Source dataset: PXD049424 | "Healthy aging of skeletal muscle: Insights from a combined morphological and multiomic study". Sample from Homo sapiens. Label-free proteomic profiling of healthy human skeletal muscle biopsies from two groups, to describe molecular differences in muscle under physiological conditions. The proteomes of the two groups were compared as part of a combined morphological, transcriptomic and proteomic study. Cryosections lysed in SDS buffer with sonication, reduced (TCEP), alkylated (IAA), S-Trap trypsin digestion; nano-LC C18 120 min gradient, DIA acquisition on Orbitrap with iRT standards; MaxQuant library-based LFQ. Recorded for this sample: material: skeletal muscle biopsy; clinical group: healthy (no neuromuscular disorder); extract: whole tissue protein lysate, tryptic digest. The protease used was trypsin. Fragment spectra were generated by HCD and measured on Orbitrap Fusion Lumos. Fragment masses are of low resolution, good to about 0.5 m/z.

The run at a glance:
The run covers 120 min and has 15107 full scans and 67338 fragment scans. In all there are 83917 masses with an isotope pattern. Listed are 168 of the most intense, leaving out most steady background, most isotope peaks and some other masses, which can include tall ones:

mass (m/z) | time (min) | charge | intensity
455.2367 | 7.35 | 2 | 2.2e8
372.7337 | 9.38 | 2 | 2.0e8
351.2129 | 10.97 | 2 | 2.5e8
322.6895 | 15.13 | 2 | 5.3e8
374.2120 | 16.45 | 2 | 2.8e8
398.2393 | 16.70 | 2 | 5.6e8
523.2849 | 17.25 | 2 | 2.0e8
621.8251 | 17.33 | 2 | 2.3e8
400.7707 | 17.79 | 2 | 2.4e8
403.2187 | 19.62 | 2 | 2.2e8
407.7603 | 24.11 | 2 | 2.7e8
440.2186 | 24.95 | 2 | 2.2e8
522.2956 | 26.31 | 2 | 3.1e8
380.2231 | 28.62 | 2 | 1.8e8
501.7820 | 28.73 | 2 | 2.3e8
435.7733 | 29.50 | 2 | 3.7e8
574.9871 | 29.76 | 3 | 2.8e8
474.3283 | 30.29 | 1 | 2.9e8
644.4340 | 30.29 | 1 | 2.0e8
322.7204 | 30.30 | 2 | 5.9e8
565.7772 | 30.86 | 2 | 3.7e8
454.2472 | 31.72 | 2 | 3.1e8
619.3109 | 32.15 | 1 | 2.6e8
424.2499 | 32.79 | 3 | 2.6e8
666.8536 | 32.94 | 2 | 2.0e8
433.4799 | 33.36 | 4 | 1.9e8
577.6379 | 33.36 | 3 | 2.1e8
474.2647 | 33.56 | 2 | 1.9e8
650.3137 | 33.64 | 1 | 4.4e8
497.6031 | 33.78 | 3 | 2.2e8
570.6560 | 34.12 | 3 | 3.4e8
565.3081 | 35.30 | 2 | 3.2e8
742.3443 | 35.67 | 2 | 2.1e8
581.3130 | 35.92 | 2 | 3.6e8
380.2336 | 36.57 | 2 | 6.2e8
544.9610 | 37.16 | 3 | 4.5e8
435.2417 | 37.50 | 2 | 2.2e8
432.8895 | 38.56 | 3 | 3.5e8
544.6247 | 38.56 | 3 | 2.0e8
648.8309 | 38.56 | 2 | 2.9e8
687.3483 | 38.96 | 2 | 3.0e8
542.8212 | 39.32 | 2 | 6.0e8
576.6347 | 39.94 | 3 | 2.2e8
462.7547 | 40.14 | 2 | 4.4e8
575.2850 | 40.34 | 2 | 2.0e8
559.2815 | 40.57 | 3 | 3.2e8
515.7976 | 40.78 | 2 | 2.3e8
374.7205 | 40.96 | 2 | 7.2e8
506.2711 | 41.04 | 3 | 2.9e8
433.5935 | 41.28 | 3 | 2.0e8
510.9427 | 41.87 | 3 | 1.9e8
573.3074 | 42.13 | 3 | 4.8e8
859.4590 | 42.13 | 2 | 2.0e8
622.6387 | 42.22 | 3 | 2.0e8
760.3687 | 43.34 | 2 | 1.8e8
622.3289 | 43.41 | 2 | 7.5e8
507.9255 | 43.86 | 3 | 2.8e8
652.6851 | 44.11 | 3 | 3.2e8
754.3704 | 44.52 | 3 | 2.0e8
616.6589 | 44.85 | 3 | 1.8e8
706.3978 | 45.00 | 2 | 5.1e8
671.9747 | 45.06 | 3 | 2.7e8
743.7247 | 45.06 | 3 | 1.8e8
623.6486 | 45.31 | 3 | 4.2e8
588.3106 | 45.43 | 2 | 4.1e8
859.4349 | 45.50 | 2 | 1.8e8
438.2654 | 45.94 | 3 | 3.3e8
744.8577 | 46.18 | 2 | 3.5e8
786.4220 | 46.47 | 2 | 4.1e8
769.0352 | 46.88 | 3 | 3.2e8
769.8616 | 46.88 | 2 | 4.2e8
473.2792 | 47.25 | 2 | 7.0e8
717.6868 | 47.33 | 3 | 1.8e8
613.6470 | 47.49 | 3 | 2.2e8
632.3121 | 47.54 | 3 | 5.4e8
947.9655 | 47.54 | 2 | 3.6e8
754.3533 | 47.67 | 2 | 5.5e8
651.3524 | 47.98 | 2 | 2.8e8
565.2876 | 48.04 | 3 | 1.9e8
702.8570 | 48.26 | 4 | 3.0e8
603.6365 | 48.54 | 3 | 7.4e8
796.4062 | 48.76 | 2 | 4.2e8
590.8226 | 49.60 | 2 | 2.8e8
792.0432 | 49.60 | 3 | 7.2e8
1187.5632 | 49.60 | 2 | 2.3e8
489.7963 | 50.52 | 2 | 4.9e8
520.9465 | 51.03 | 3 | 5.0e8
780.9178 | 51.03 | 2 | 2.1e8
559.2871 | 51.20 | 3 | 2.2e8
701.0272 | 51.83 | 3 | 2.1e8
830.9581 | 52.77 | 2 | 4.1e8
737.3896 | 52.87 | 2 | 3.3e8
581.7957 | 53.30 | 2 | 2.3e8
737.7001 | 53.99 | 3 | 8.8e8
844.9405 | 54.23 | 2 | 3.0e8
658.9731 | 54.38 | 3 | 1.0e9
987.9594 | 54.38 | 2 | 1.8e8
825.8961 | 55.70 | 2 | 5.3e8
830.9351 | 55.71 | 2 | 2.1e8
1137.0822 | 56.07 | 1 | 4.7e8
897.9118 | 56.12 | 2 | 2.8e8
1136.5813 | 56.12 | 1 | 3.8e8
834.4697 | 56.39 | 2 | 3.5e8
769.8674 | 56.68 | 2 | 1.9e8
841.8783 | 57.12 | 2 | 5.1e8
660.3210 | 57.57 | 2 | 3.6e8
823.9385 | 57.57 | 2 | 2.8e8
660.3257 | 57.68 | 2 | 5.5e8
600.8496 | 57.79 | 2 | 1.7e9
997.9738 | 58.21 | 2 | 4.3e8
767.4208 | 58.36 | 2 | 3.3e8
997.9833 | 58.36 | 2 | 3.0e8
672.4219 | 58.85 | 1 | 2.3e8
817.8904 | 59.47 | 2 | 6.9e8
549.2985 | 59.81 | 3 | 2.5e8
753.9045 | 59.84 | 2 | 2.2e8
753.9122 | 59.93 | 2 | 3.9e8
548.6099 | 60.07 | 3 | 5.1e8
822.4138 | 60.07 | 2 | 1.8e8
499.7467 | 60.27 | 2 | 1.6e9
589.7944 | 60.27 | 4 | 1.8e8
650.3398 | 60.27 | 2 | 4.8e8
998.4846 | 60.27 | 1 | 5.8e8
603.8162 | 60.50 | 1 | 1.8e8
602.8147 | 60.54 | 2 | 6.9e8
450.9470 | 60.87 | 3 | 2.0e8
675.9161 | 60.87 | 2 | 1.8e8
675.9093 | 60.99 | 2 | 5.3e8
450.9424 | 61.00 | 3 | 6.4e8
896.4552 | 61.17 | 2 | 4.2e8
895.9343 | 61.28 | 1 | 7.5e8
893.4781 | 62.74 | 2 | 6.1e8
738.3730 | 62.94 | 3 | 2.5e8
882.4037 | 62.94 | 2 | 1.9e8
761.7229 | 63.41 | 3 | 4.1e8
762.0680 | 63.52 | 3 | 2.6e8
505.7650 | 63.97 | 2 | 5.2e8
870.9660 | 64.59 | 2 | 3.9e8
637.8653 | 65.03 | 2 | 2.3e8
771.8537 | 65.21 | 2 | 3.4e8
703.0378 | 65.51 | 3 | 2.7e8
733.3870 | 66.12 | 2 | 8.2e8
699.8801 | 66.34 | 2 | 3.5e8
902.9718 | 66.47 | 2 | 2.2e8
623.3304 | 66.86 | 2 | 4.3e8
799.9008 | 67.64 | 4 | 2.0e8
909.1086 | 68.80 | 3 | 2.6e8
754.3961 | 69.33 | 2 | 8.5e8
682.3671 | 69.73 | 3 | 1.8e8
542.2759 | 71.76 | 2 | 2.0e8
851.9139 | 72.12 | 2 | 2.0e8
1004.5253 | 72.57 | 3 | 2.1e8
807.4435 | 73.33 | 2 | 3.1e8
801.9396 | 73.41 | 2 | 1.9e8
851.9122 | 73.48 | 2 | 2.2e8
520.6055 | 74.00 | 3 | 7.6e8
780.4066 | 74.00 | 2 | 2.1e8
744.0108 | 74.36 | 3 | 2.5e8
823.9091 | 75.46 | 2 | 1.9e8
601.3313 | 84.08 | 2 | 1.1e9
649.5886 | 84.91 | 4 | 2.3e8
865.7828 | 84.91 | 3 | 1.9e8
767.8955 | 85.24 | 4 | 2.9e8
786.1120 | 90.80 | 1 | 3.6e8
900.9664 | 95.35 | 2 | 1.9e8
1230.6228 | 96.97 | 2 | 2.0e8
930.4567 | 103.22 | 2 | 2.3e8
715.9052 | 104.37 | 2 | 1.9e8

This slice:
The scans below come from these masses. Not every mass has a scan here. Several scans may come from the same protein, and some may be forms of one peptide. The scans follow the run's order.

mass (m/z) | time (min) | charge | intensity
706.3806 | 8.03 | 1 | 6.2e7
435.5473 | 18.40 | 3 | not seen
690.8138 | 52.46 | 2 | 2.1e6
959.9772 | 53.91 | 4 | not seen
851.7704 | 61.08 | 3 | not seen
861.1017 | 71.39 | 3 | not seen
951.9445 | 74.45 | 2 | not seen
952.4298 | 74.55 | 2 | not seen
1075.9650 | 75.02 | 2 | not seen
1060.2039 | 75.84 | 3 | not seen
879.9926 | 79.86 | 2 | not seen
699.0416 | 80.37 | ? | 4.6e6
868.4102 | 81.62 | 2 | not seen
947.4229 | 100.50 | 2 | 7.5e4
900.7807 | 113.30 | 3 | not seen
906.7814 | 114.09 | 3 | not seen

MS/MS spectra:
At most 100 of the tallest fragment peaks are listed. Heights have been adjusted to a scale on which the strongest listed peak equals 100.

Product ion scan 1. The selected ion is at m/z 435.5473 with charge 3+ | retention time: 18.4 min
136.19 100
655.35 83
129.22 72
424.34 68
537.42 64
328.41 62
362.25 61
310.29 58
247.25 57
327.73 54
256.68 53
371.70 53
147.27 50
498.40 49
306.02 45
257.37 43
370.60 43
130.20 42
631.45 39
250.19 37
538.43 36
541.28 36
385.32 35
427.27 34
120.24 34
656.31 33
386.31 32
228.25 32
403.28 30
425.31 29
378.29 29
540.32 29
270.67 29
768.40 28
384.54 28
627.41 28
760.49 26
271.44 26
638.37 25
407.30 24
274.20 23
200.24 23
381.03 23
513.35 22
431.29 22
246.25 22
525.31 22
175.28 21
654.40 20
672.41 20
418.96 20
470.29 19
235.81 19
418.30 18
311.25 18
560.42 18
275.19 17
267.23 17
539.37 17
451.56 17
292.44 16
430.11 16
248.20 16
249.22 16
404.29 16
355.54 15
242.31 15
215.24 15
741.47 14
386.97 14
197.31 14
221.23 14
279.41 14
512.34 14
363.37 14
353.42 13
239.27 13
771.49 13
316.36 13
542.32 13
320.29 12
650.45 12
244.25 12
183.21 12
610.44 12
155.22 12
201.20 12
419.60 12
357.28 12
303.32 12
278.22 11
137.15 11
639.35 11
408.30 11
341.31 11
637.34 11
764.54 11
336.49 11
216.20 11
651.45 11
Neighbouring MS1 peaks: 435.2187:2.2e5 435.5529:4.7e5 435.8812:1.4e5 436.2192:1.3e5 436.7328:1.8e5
First choice: (pyro)-QYEHNIINYK [high]
Marked peaks: 129.22 = y1-H2O, 136.19 = Imm-Y, 147.27 = y1, 247.25 = a2, 310.29 = y2, 328.41 = b5++, 407.30 = y3-NH3, 424.34 = y3, 451.56 = y7++, 498.40 = b8++, 537.42 = y4, 541.28 = b4, 542.32 = b4 13C, 650.45 = y5, 655.35 = b5, 656.31 = b5 13C, 764.54 = y6, 768.40 = b6

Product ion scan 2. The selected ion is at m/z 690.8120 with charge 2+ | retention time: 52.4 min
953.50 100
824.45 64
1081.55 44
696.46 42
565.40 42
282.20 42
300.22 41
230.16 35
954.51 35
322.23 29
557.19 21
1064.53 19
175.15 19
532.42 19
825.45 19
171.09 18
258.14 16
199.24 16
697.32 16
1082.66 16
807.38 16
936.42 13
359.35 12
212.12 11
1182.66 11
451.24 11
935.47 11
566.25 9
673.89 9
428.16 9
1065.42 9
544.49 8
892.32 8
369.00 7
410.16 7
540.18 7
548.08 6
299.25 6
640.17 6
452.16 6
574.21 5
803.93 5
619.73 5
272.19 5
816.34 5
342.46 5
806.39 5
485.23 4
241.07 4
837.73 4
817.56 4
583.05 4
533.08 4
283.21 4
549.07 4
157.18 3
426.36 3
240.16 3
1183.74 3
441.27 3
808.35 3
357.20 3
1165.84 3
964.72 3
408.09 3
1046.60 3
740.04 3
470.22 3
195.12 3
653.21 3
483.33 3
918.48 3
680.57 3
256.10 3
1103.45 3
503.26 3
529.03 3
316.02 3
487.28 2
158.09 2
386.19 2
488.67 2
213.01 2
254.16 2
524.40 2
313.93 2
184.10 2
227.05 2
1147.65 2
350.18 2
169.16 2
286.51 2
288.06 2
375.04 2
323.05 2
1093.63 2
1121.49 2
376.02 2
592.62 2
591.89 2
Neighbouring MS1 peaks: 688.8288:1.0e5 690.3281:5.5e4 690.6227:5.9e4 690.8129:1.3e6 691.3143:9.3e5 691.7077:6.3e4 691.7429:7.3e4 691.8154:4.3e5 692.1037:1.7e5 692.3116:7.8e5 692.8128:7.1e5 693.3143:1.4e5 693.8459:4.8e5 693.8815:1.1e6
First choice: (fo)-GITQEQMNEFR [fairly high]
Marked peaks: 157.18 = y1-H2O, 171.09 = a2, 175.15 = y1, 199.24 = b2, 272.19 = a3, 282.20 = b3-H2O, 300.22 = b3, 322.23 = y2, 428.16 = b4, 451.24 = y3, 532.42 = y8-H2O++, 557.19 = b5, 565.40 = y4, 566.25 = y4 13C, 696.46 = y5, 697.32 = y5 13C, 806.39 = y6-H2O, 807.38 = y6-NH3, 808.35 = y6-NH3 13C, 816.34 = b7, 824.45 = y6, 825.45 = y6 13C, 935.47 = y7-H2O, 936.42 = y7-NH3, 953.50 = y7, 954.51 = y7 13C, 1064.53 = y8-NH3, 1065.42 = y8-NH3 13C, 1081.55 = y8, 1082.66 = y8 13C, 1182.66 = y9, 1183.74 = y9 13C

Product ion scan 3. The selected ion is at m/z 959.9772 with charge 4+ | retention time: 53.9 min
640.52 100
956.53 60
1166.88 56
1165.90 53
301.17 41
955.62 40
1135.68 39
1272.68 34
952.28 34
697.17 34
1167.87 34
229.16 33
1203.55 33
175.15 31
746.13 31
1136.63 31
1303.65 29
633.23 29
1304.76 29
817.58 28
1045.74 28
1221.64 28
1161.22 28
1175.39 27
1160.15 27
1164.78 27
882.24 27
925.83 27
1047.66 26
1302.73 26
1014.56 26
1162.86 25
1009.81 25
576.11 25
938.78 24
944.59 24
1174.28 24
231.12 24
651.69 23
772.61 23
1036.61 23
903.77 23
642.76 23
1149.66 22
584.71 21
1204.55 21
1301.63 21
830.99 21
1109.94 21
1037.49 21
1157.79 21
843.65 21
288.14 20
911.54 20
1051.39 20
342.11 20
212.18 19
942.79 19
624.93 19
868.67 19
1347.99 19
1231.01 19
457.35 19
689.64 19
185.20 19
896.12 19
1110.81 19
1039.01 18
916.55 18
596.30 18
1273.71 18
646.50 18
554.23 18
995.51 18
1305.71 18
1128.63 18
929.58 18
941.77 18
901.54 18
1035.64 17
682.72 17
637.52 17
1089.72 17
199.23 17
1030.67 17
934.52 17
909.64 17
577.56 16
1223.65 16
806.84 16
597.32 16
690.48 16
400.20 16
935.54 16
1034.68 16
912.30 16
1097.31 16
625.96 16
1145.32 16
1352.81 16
First choice: NNIDKLEGDHQLIQEALVFDN(deam)KHTNYTMEHIR [low]; alternatively NNIDKLEGDHQLIQEALVFDNKHTN(deam)YTMEHIR [very low]; alternatively NNIDKLEGDHQLIQEALVFDNKHTNYTMEHIR isolated at M+1 [very low]
Marked peaks for the leading candidate: 175.15 = y1, 229.16 = b2, 288.14 = y2, 342.11 = b3, 457.35 = b4, 554.23 = y4, 689.64 = b12++, 746.13 = b13++, 955.62 = precursor-H2O++++, 1045.74 = y17++, 1089.72 = b19++, 1164.78 = y9, 1174.28 = y19++, 1231.01 = y20++, 1301.63 = y10

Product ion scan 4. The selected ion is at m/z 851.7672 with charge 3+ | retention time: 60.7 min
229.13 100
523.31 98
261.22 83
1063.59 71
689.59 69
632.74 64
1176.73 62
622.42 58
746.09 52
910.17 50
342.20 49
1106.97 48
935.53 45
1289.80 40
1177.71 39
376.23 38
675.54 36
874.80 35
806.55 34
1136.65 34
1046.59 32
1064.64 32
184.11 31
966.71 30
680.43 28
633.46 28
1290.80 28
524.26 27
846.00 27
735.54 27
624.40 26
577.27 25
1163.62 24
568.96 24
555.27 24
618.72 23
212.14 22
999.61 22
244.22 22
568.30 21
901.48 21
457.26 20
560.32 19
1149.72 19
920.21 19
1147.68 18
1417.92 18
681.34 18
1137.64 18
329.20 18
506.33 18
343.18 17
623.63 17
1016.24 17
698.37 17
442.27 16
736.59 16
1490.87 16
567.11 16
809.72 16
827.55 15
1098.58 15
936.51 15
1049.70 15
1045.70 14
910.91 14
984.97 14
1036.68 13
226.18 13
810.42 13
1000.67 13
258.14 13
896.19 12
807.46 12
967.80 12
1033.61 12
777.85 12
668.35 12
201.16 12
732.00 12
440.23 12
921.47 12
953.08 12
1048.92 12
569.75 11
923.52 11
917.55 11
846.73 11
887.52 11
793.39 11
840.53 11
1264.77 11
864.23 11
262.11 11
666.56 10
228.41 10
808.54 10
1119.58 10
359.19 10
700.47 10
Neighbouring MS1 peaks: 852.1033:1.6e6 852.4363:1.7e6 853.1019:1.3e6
First choice: NNIDKLEGDHQLIQEALVFDNK [high]
Marked peaks: 201.16 = a2, 212.14 = b2-NH3, 229.13 = b2, 244.22 = y2-NH3, 261.22 = y2, 342.20 = b3, 359.19 = y3-NH3, 376.23 = y3, 440.23 = b4-NH3, 457.26 = b4, 506.33 = y4-NH3, 523.31 = y4, 524.26 = y4 13C, 568.30 = b5-NH3, 568.96 = b10++, 622.42 = y5, 632.74 = b11++, 680.43 = b6-H2O or b12-H2O++, 689.59 = b12++, 698.37 = b6, 735.54 = y6, 736.59 = y6 13C, 746.09 = b13++, 806.55 = y7, 807.46 = y7 13C, 827.55 = b7, 846.00 = precursor-H2O+++, 864.23 = y15++, 874.80 = b15++, 910.17 = b16++, 917.55 = y8-H2O, 935.53 = y8, 936.51 = y8 13C, 966.71 = b17++, 984.97 = y17++, 999.61 = b9, 1000.67 = b9 13C, 1016.24 = b18++, 1046.59 = y9-NH3, 1063.59 = y9, 1064.64 = y9 13C, 1106.97 = y19++, 1119.58 = b10-NH3, 1136.65 = b10, 1137.64 = b10 13C, 1176.73 = y10, 1177.71 = y10 13C, 1264.77 = b11, 1289.80 = y11, 1290.80 = y11 13C, 1417.92 = y12, 1490.87 = b13

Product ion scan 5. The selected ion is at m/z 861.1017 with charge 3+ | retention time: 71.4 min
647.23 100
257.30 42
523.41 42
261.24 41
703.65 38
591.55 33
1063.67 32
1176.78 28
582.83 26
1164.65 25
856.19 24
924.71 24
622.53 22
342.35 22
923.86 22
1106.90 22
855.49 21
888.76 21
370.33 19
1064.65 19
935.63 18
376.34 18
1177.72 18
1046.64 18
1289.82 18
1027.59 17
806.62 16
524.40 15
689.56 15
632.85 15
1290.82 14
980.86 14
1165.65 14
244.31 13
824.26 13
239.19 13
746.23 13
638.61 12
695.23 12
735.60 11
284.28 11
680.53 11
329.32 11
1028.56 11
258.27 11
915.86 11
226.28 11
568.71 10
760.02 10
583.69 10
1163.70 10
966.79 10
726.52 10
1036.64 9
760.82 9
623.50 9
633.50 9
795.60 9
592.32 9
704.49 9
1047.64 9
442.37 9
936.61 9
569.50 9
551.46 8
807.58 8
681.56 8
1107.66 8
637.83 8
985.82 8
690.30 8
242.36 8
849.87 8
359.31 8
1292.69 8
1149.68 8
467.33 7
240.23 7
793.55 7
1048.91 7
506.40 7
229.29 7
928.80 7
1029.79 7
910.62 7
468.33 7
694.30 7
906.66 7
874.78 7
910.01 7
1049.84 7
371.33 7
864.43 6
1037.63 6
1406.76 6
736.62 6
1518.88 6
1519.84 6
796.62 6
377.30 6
Against scan 4, the neutral mass is about 28.00 Da heavier. Recurring here: that scan's y5, y6, y7, y8, y9, y10, y11 and y19++. Moved by the same mass: that scan's b2 to 257.30, b3 to 370.33, b6 to 726.52, b9 to 1027.59, b10 to 1164.65.
First choice: (fo)-NNIDKLEGDHQLIQEALVFDNK [fairly high]
Marked peaks: 229.29 = a2, 239.19 = b2-H2O, 244.31 = y2-NH3, 257.30 = b2, 261.24 = y2, 342.35 = a3, 359.31 = y3-NH3, 370.33 = b3, 371.33 = b3 13C, 376.34 = y3, 377.30 = y3 13C, 467.33 = b4-H2O, 506.40 = y4-NH3, 523.41 = y4, 524.40 = y4 13C, 582.83 = b10++, 622.53 = y5, 623.50 = y5 13C, 647.23 = b11++, 703.65 = b12++, 726.52 = b6, 735.60 = y6, 736.62 = y6 13C, 760.02 = b13++, 806.62 = y7, 807.58 = y7 13C, 824.26 = b14++, 888.76 = b15++, 928.80 = y16++, 935.63 = y8, 936.61 = y8 13C, 980.86 = b17++, 1027.59 = b9, 1028.56 = b9 13C, 1046.64 = y9-NH3, 1047.64 = y9-NH3 13C, 1063.67 = y9, 1064.65 = y9 13C, 1106.90 = y19++, 1164.65 = b10, 1165.65 = b10 13C, 1176.78 = y10, 1177.72 = y10 13C, 1289.82 = y11, 1290.82 = y11 13C, 1292.69 = b11, 1518.88 = b13, 1519.84 = b13 13C

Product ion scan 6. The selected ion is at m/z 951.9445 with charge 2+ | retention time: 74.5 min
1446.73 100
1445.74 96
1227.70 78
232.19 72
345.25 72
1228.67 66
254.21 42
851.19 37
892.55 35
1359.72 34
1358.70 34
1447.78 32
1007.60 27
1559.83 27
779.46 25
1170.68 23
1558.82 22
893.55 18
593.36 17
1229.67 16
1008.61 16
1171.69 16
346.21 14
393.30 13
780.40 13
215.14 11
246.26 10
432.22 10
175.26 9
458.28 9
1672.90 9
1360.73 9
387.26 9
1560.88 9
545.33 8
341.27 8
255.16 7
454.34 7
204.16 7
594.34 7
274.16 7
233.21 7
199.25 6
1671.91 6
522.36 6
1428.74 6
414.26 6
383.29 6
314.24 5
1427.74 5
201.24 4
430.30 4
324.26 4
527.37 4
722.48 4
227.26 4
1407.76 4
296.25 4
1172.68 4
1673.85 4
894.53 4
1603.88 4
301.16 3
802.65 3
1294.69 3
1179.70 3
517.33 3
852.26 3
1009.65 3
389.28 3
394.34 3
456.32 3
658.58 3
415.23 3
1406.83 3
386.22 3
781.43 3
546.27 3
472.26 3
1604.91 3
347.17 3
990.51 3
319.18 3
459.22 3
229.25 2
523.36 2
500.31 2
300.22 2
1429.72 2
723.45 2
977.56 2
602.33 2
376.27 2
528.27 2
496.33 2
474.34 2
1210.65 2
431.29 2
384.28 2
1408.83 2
First choice: AC(cam)LISMGYDLGEAEFAR [high]
Marked peaks: 175.26 = y1, 204.16 = a2, 215.14 = b2-NH3, 229.25 = y2-NH3, 232.19 = b2, 246.26 = y2, 345.25 = b3, 376.27 = y3-NH3, 393.30 = y3, 394.34 = y3 13C, 430.30 = a4, 458.28 = b4, 459.22 = b4 13C, 517.33 = a5, 522.36 = y4, 523.36 = y4 13C, 527.37 = b5-H2O, 545.33 = b5, 546.27 = b5 13C, 593.36 = y5, 594.34 = y5 13C, 722.48 = y6, 779.46 = y7, 780.40 = y7 13C, 892.55 = y8, 893.55 = y8 13C, 990.51 = y9-NH3, 1007.60 = y9, 1008.61 = y9 13C, 1170.68 = y10, 1171.69 = y10 13C, 1210.65 = y11-NH3, 1227.70 = y11, 1228.67 = y11 13C, 1358.70 = y12, 1359.72 = y12 13C, 1427.74 = y13-H2O, 1428.74 = y13-NH3, 1429.72 = y13-NH3 13C, 1445.74 = y13, 1446.73 = y13 13C, 1558.82 = y14, 1671.91 = y15

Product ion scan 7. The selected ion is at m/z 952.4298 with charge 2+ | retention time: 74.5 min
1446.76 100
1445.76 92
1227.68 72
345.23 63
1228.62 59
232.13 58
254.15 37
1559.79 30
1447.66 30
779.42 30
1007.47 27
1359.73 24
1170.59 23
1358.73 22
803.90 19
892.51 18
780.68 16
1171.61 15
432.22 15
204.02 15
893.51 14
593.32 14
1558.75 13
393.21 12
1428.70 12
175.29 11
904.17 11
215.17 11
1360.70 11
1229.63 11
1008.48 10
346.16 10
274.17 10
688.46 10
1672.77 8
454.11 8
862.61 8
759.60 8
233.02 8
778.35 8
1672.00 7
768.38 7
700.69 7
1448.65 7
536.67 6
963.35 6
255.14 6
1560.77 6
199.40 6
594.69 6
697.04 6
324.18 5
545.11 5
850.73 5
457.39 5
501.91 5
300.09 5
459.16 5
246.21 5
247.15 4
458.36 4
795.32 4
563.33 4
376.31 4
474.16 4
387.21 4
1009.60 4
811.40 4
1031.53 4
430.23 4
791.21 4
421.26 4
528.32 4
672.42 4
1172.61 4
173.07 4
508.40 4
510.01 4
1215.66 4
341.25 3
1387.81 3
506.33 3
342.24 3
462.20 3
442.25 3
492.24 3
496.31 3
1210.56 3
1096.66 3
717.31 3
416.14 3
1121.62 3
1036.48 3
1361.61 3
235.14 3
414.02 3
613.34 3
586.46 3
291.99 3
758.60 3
First choice: unknown

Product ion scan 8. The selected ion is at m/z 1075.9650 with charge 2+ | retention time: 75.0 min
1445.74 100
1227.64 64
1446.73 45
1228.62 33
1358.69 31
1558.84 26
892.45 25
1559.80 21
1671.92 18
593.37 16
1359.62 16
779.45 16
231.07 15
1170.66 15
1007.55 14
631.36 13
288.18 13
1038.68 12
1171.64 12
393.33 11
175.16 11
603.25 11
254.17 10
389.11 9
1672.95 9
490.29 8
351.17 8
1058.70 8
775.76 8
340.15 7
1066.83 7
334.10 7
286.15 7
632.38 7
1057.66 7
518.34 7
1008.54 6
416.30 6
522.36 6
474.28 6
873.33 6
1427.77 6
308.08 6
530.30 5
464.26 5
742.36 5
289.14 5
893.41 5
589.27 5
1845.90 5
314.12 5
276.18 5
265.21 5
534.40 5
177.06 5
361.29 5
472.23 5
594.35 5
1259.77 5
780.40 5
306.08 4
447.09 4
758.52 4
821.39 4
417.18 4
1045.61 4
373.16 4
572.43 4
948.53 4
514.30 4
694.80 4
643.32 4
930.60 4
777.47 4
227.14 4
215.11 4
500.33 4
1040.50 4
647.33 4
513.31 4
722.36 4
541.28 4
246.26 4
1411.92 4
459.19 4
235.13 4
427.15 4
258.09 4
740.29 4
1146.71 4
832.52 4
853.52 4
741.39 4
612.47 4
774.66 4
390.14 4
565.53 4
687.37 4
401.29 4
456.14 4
Against scan 6, this peptide measures about 248.04 Da heavier. The peaks in common include that scan's y8, y9, y10, y11, y12, y13, y14 and y15.
First choice: AC(gsh)LISMGYDLGEAEFAR [fairly high]
Marked peaks: 175.16 = y1, 246.26 = y2, 393.33 = y3, 522.36 = y4, 593.37 = y5 or b3, 722.36 = y6, 779.45 = y7, 780.40 = y7 13C, 892.45 = y8, 893.41 = y8 13C, 1007.55 = y9, 1008.54 = y9 13C, 1040.50 = y16++, 1170.66 = y10, 1171.64 = y10 13C, 1227.64 = y11, 1228.62 = y11 13C, 1358.69 = y12, 1359.62 = y12 13C, 1427.77 = y13-H2O, 1445.74 = y13, 1446.73 = y13 13C, 1558.84 = y14, 1559.80 = y14 13C, 1671.92 = y15, 1672.95 = y15 13C

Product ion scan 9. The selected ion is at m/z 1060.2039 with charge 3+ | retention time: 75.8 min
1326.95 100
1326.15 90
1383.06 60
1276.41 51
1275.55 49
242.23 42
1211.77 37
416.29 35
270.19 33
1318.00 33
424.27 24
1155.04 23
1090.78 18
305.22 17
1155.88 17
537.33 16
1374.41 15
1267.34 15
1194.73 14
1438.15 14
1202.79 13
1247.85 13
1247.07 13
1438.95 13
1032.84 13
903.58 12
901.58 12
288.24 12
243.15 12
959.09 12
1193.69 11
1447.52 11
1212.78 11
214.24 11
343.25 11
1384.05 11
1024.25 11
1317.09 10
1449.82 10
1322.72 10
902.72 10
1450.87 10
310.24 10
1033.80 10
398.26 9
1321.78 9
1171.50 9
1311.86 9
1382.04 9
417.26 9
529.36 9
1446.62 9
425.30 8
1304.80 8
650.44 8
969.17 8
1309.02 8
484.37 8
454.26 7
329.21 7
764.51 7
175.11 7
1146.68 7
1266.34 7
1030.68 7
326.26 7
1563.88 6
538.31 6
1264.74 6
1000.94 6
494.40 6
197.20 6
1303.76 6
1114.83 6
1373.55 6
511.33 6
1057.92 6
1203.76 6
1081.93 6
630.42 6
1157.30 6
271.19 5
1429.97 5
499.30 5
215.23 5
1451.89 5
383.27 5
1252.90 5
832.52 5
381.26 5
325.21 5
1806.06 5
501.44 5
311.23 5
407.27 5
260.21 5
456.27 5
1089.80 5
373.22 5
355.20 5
Against scan 1, the neutral mass is about 1873.97 Da heavier. Shared peaks include scan 1's y2, y3, y4, y5 and y6.
First choice: SSIQITGALEDQMNQLKQYEHNIINYK [high]
Marked peaks: 175.11 = b2, 260.21 = a3, 270.19 = b3-H2O, 288.24 = b3, 310.24 = y2, 398.26 = b4-H2O, 407.27 = y3-NH3, 416.29 = b4, 417.26 = b4 13C, 424.27 = y3, 425.30 = y3 13C, 511.33 = b5-H2O, 529.36 = b5, 537.33 = y4, 538.31 = y4 13C, 630.42 = b6, 650.44 = y5, 764.51 = y6, 901.58 = y7, 1030.68 = y8, 1032.84 = y16++, 1155.04 = y18++, 1193.69 = y9, 1247.07 = y20++, 1266.34 = y21-H2O++, 1275.55 = y21++, 1303.76 = y10-H2O, 1304.80 = y10-NH3, 1321.78 = y10 or b23++, 1326.15 = y22++, 1382.04 = y23++, 1446.62 = y24++, 1449.82 = y11, 1450.87 = y11 13C

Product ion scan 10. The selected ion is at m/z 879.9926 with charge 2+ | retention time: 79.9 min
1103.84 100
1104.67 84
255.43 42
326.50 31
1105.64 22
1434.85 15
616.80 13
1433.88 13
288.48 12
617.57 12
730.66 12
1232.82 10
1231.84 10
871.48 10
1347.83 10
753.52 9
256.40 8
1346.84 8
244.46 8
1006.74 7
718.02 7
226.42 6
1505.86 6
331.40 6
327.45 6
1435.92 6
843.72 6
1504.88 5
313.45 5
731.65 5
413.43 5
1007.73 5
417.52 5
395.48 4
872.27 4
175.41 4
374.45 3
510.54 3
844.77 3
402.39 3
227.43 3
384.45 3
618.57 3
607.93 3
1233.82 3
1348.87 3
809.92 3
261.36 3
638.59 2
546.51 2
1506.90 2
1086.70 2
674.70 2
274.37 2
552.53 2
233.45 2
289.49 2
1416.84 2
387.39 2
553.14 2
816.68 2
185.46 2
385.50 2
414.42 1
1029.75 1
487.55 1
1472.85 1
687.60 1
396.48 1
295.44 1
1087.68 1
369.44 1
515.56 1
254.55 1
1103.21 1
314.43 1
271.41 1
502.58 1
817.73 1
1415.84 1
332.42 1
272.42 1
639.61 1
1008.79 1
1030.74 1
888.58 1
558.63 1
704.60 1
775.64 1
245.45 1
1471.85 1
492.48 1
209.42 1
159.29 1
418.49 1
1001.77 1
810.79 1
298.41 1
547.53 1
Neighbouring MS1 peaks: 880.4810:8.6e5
First choice: (fo)-ILASDKPYILAEELR [fairly high]
Marked peaks: 175.41 = y1, 255.43 = b2, 288.48 = y2, 326.50 = b3, 395.48 = b4-H2O, 396.48 = b4-H2O 13C, 413.43 = b4, 414.42 = b4 13C, 417.52 = y3, 418.49 = y3 13C, 510.54 = b5-H2O, 546.51 = y4, 547.53 = y4 13C, 616.80 = y10++, 638.59 = b6-H2O, 730.66 = y6, 731.65 = y6 13C, 753.52 = b7, 809.92 = y14++, 843.72 = y7, 844.77 = y7 13C, 871.48 = precursor-H2O++, 1006.74 = y8, 1007.73 = y8 13C, 1086.70 = y9-NH3, 1087.68 = y9-NH3 13C, 1103.84 = y9, 1104.67 = y9 13C, 1231.84 = y10, 1346.84 = y11, 1433.88 = y12, 1504.88 = y13

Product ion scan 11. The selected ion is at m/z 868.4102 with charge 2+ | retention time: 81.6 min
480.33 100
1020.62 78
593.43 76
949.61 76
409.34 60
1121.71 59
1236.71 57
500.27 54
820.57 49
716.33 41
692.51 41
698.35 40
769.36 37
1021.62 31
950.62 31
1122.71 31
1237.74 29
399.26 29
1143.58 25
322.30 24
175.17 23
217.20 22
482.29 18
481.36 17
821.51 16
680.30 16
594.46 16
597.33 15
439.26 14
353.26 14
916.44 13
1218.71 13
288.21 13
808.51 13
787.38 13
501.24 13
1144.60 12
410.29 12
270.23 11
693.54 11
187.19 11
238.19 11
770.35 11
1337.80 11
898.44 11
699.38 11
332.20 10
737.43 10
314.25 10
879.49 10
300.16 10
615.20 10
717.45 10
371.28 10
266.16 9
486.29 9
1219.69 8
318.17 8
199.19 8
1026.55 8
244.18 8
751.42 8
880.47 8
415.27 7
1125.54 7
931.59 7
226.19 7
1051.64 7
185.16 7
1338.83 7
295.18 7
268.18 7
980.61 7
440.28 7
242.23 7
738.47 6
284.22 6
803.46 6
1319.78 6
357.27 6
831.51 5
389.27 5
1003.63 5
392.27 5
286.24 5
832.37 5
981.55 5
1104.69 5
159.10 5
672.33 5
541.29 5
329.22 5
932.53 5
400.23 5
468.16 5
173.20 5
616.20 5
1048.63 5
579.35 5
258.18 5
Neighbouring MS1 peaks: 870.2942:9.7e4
First choice: E(-h2o)TADTDTAEQVIASFR [low]; alternatively ET(-h2o)ADTDTAEQVIASFR [very low]; alternatively ETAD(-h2o)TDTAEQVIASFR [very low]; alternatively ETADT(-h2o)DTAEQVIASFR [very low]
Positional isomers that this scan does not fully resolve.
Marked peaks for the leading candidate: 175.17 = y1, 185.16 = a2, 266.16 = b3-H2O, 284.22 = b3, 322.30 = y2, 371.28 = a4, 392.27 = y3-NH3, 399.26 = b4, 400.23 = b4 13C, 409.34 = y3, 410.29 = y3 13C, 480.33 = y4, 481.36 = y4 13C, 482.29 = b5-H2O, 500.27 = b5, 501.24 = b5 13C, 593.43 = y5, 594.46 = y5 13C, 597.33 = b6-H2O, 615.20 = b6, 616.20 = b6 13C, 692.51 = y6, 693.54 = y6 13C, 698.35 = b7-H2O, 699.38 = b7-H2O 13C, 716.33 = b7, 717.45 = b7 13C, 769.36 = b8-H2O, 770.35 = b8-H2O 13C, 787.38 = b8, 803.46 = y7-NH3, 820.57 = y7, 821.51 = y7 13C, 898.44 = b9-H2O, 916.44 = b9, 931.59 = y8-H2O, 949.61 = y8, 950.62 = y8 13C, 1003.63 = y9-NH3, 1020.62 = y9, 1021.62 = y9 13C, 1026.55 = b10-H2O, 1104.69 = y10-NH3, 1121.71 = y10, 1122.71 = y10 13C, 1125.54 = b11-H2O, 1143.58 = b11, 1144.60 = b11 13C, 1218.71 = y11-H2O, 1236.71 = y11, 1237.74 = y11 13C, 1319.78 = y12-H2O, 1337.80 = y12, 1338.83 = y12 13C

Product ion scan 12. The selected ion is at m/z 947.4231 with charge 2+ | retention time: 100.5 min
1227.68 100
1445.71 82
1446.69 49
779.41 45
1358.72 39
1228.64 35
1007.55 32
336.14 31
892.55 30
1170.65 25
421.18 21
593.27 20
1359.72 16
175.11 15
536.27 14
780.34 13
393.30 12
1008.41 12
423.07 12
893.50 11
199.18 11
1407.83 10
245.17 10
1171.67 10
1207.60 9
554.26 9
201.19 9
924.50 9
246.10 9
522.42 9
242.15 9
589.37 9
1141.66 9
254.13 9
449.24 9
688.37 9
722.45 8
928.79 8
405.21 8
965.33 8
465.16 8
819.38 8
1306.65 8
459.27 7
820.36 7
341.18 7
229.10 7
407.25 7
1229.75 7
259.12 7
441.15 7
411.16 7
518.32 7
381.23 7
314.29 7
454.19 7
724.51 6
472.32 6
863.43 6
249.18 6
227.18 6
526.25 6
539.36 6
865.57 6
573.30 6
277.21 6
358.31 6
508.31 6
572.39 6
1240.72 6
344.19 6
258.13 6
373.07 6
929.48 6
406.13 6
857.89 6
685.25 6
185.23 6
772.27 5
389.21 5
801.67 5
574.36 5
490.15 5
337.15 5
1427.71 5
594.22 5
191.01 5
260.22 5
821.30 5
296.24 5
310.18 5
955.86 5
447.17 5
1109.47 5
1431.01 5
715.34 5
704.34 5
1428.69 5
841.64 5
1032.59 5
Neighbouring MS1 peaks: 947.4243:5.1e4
Relative to scan 6, the neutral mass is about 9.04 Da lighter. Shared peaks include that scan's y6, y7, y8, y9, y10, y11, y12 and y13. Moved by the same mass: scan 6's b3 to 336.14, b4 to 449.24, b5 to 536.27.
First choice: AC(triox)LISMGYDLGEAEFAR [fairly high]
Marked peaks: 175.11 = y1, 229.10 = y2-NH3, 336.14 = b3, 393.30 = y3, 421.18 = a4, 449.24 = b4, 508.31 = a5, 518.32 = b5-H2O, 522.42 = y4, 536.27 = b5, 593.27 = y5, 594.22 = y5 13C, 704.34 = y6-H2O, 722.45 = y6, 724.51 = b7, 779.41 = y7, 780.34 = y7 13C, 892.55 = y8, 893.50 = y8 13C, 1007.55 = y9, 1008.41 = y9 13C, 1170.65 = y10, 1171.67 = y10 13C, 1227.68 = y11, 1228.64 = y11 13C, 1358.72 = y12, 1359.72 = y12 13C, 1427.71 = y13-H2O, 1445.71 = y13, 1446.69 = y13 13C

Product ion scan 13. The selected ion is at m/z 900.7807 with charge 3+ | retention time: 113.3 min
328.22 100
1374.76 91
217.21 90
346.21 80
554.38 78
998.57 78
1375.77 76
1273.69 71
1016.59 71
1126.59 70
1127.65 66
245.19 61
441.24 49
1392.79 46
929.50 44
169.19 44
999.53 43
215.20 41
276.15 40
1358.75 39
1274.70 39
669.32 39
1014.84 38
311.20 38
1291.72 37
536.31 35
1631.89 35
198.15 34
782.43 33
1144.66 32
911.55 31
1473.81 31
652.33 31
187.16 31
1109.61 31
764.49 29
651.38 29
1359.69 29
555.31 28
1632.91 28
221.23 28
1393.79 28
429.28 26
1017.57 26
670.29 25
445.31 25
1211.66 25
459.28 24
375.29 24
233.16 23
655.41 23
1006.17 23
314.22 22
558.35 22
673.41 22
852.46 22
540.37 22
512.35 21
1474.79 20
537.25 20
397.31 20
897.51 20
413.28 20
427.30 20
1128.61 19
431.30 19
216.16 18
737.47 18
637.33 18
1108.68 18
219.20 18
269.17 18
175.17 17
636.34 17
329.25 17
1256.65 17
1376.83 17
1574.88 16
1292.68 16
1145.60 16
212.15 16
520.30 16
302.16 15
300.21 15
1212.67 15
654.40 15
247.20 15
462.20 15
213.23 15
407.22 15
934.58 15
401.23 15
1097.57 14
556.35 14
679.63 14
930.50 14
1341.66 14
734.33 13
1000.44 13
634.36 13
First choice: unknown

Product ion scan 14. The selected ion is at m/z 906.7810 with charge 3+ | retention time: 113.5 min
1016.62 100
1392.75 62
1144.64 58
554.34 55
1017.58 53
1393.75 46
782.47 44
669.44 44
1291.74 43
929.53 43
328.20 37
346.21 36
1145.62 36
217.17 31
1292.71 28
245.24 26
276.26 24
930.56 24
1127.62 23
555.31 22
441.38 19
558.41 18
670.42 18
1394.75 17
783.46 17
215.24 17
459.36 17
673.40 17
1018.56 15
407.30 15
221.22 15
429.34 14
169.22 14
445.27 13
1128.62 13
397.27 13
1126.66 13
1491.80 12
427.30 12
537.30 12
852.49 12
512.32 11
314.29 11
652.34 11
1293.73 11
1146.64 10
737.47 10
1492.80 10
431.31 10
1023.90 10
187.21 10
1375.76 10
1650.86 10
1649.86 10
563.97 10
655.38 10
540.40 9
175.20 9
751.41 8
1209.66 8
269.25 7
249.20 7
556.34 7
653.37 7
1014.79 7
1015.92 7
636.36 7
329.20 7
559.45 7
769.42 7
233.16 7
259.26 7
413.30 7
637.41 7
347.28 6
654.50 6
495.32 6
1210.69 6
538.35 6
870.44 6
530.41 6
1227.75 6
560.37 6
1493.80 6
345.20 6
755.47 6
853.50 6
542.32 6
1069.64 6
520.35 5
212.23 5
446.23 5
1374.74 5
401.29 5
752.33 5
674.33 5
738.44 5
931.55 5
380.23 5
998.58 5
First choice: IMTLVDPNGQGTVTFQSFIDFMTR [high]
Marked peaks: 175.20 = y1, 217.17 = a2, 245.24 = b2, 259.26 = y2-NH3, 276.26 = y2, 328.20 = b3-H2O, 346.21 = b3, 407.30 = y3, 431.31 = a4, 441.38 = b4-H2O, 459.36 = b4, 530.41 = a5, 537.30 = y4-NH3, 540.40 = b5-H2O, 554.34 = y4, 555.31 = y4 13C, 558.41 = b5, 559.45 = b5 13C, 563.97 = b11++ or y9-H2O++, 652.34 = y5-NH3, 669.44 = y5, 670.42 = y5 13C, 673.40 = b6, 674.33 = b6 13C, 737.47 = y12-H2O++, 782.47 = y6, 783.46 = y6 13C, 929.53 = y7, 930.56 = y7 13C, 998.58 = y8-H2O, 1016.62 = y8, 1017.58 = y8 13C, 1023.90 = y18++, 1069.64 = b10, 1126.66 = b11, 1127.62 = y9-NH3, 1128.62 = y9-NH3 13C, 1144.64 = y9, 1145.62 = y9 13C, 1209.66 = b12-H2O, 1227.75 = b12, 1291.74 = y10, 1292.71 = y10 13C, 1374.74 = y11-H2O, 1375.76 = y11-NH3, 1392.75 = y11, 1393.75 = y11 13C, 1491.80 = y12, 1492.80 = y12 13C, 1649.86 = y14, 1650.86 = y14 13C

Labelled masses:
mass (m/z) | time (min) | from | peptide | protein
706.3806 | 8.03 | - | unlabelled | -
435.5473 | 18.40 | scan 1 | (pyro)-QYEHNIINYK | ACTN2
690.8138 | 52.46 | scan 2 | (fo)-GITQEQMNEFR | ACTN2
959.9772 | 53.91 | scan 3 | NNIDKLEGDHQLIQEALVFDN(deam)KHTNYTMEHIR (modification uncertain) | ACTN2
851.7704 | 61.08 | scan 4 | NNIDKLEGDHQLIQEALVFDNK | ACTN2
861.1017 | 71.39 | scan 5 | (fo)-NNIDKLEGDHQLIQEALVFDNK | ACTN2
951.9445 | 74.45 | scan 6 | AC(cam)LISMGYDLGEAEFAR | ACTN2
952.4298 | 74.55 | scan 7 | unlabelled | -
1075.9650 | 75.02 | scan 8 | AC(gsh)LISMGYDLGEAEFAR | ACTN2
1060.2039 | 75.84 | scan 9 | SSIQITGALEDQMNQLKQYEHNIINYK | ACTN2
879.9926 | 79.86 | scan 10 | (fo)-ILASDKPYILAEELR | ACTN2
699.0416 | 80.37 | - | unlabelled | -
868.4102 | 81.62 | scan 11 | E(-h2o)TADTDTAEQVIASFR (site uncertain) | ACTN2
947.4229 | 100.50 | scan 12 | AC(triox)LISMGYDLGEAEFAR | ACTN2
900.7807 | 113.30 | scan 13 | unlabelled | -
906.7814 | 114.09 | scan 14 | IMTLVDPNGQGTVTFQSFIDFMTR | ACTN2

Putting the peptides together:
- Scans 1, 2, 3, 4, 5, 6, 8, 9, 10, 11, 12 and 14: 9 peptides of Alpha-actinin-2 (ACTN2, P35609). These scans cover residues 663-721, 749-759 and 780-851 of its 894 residues.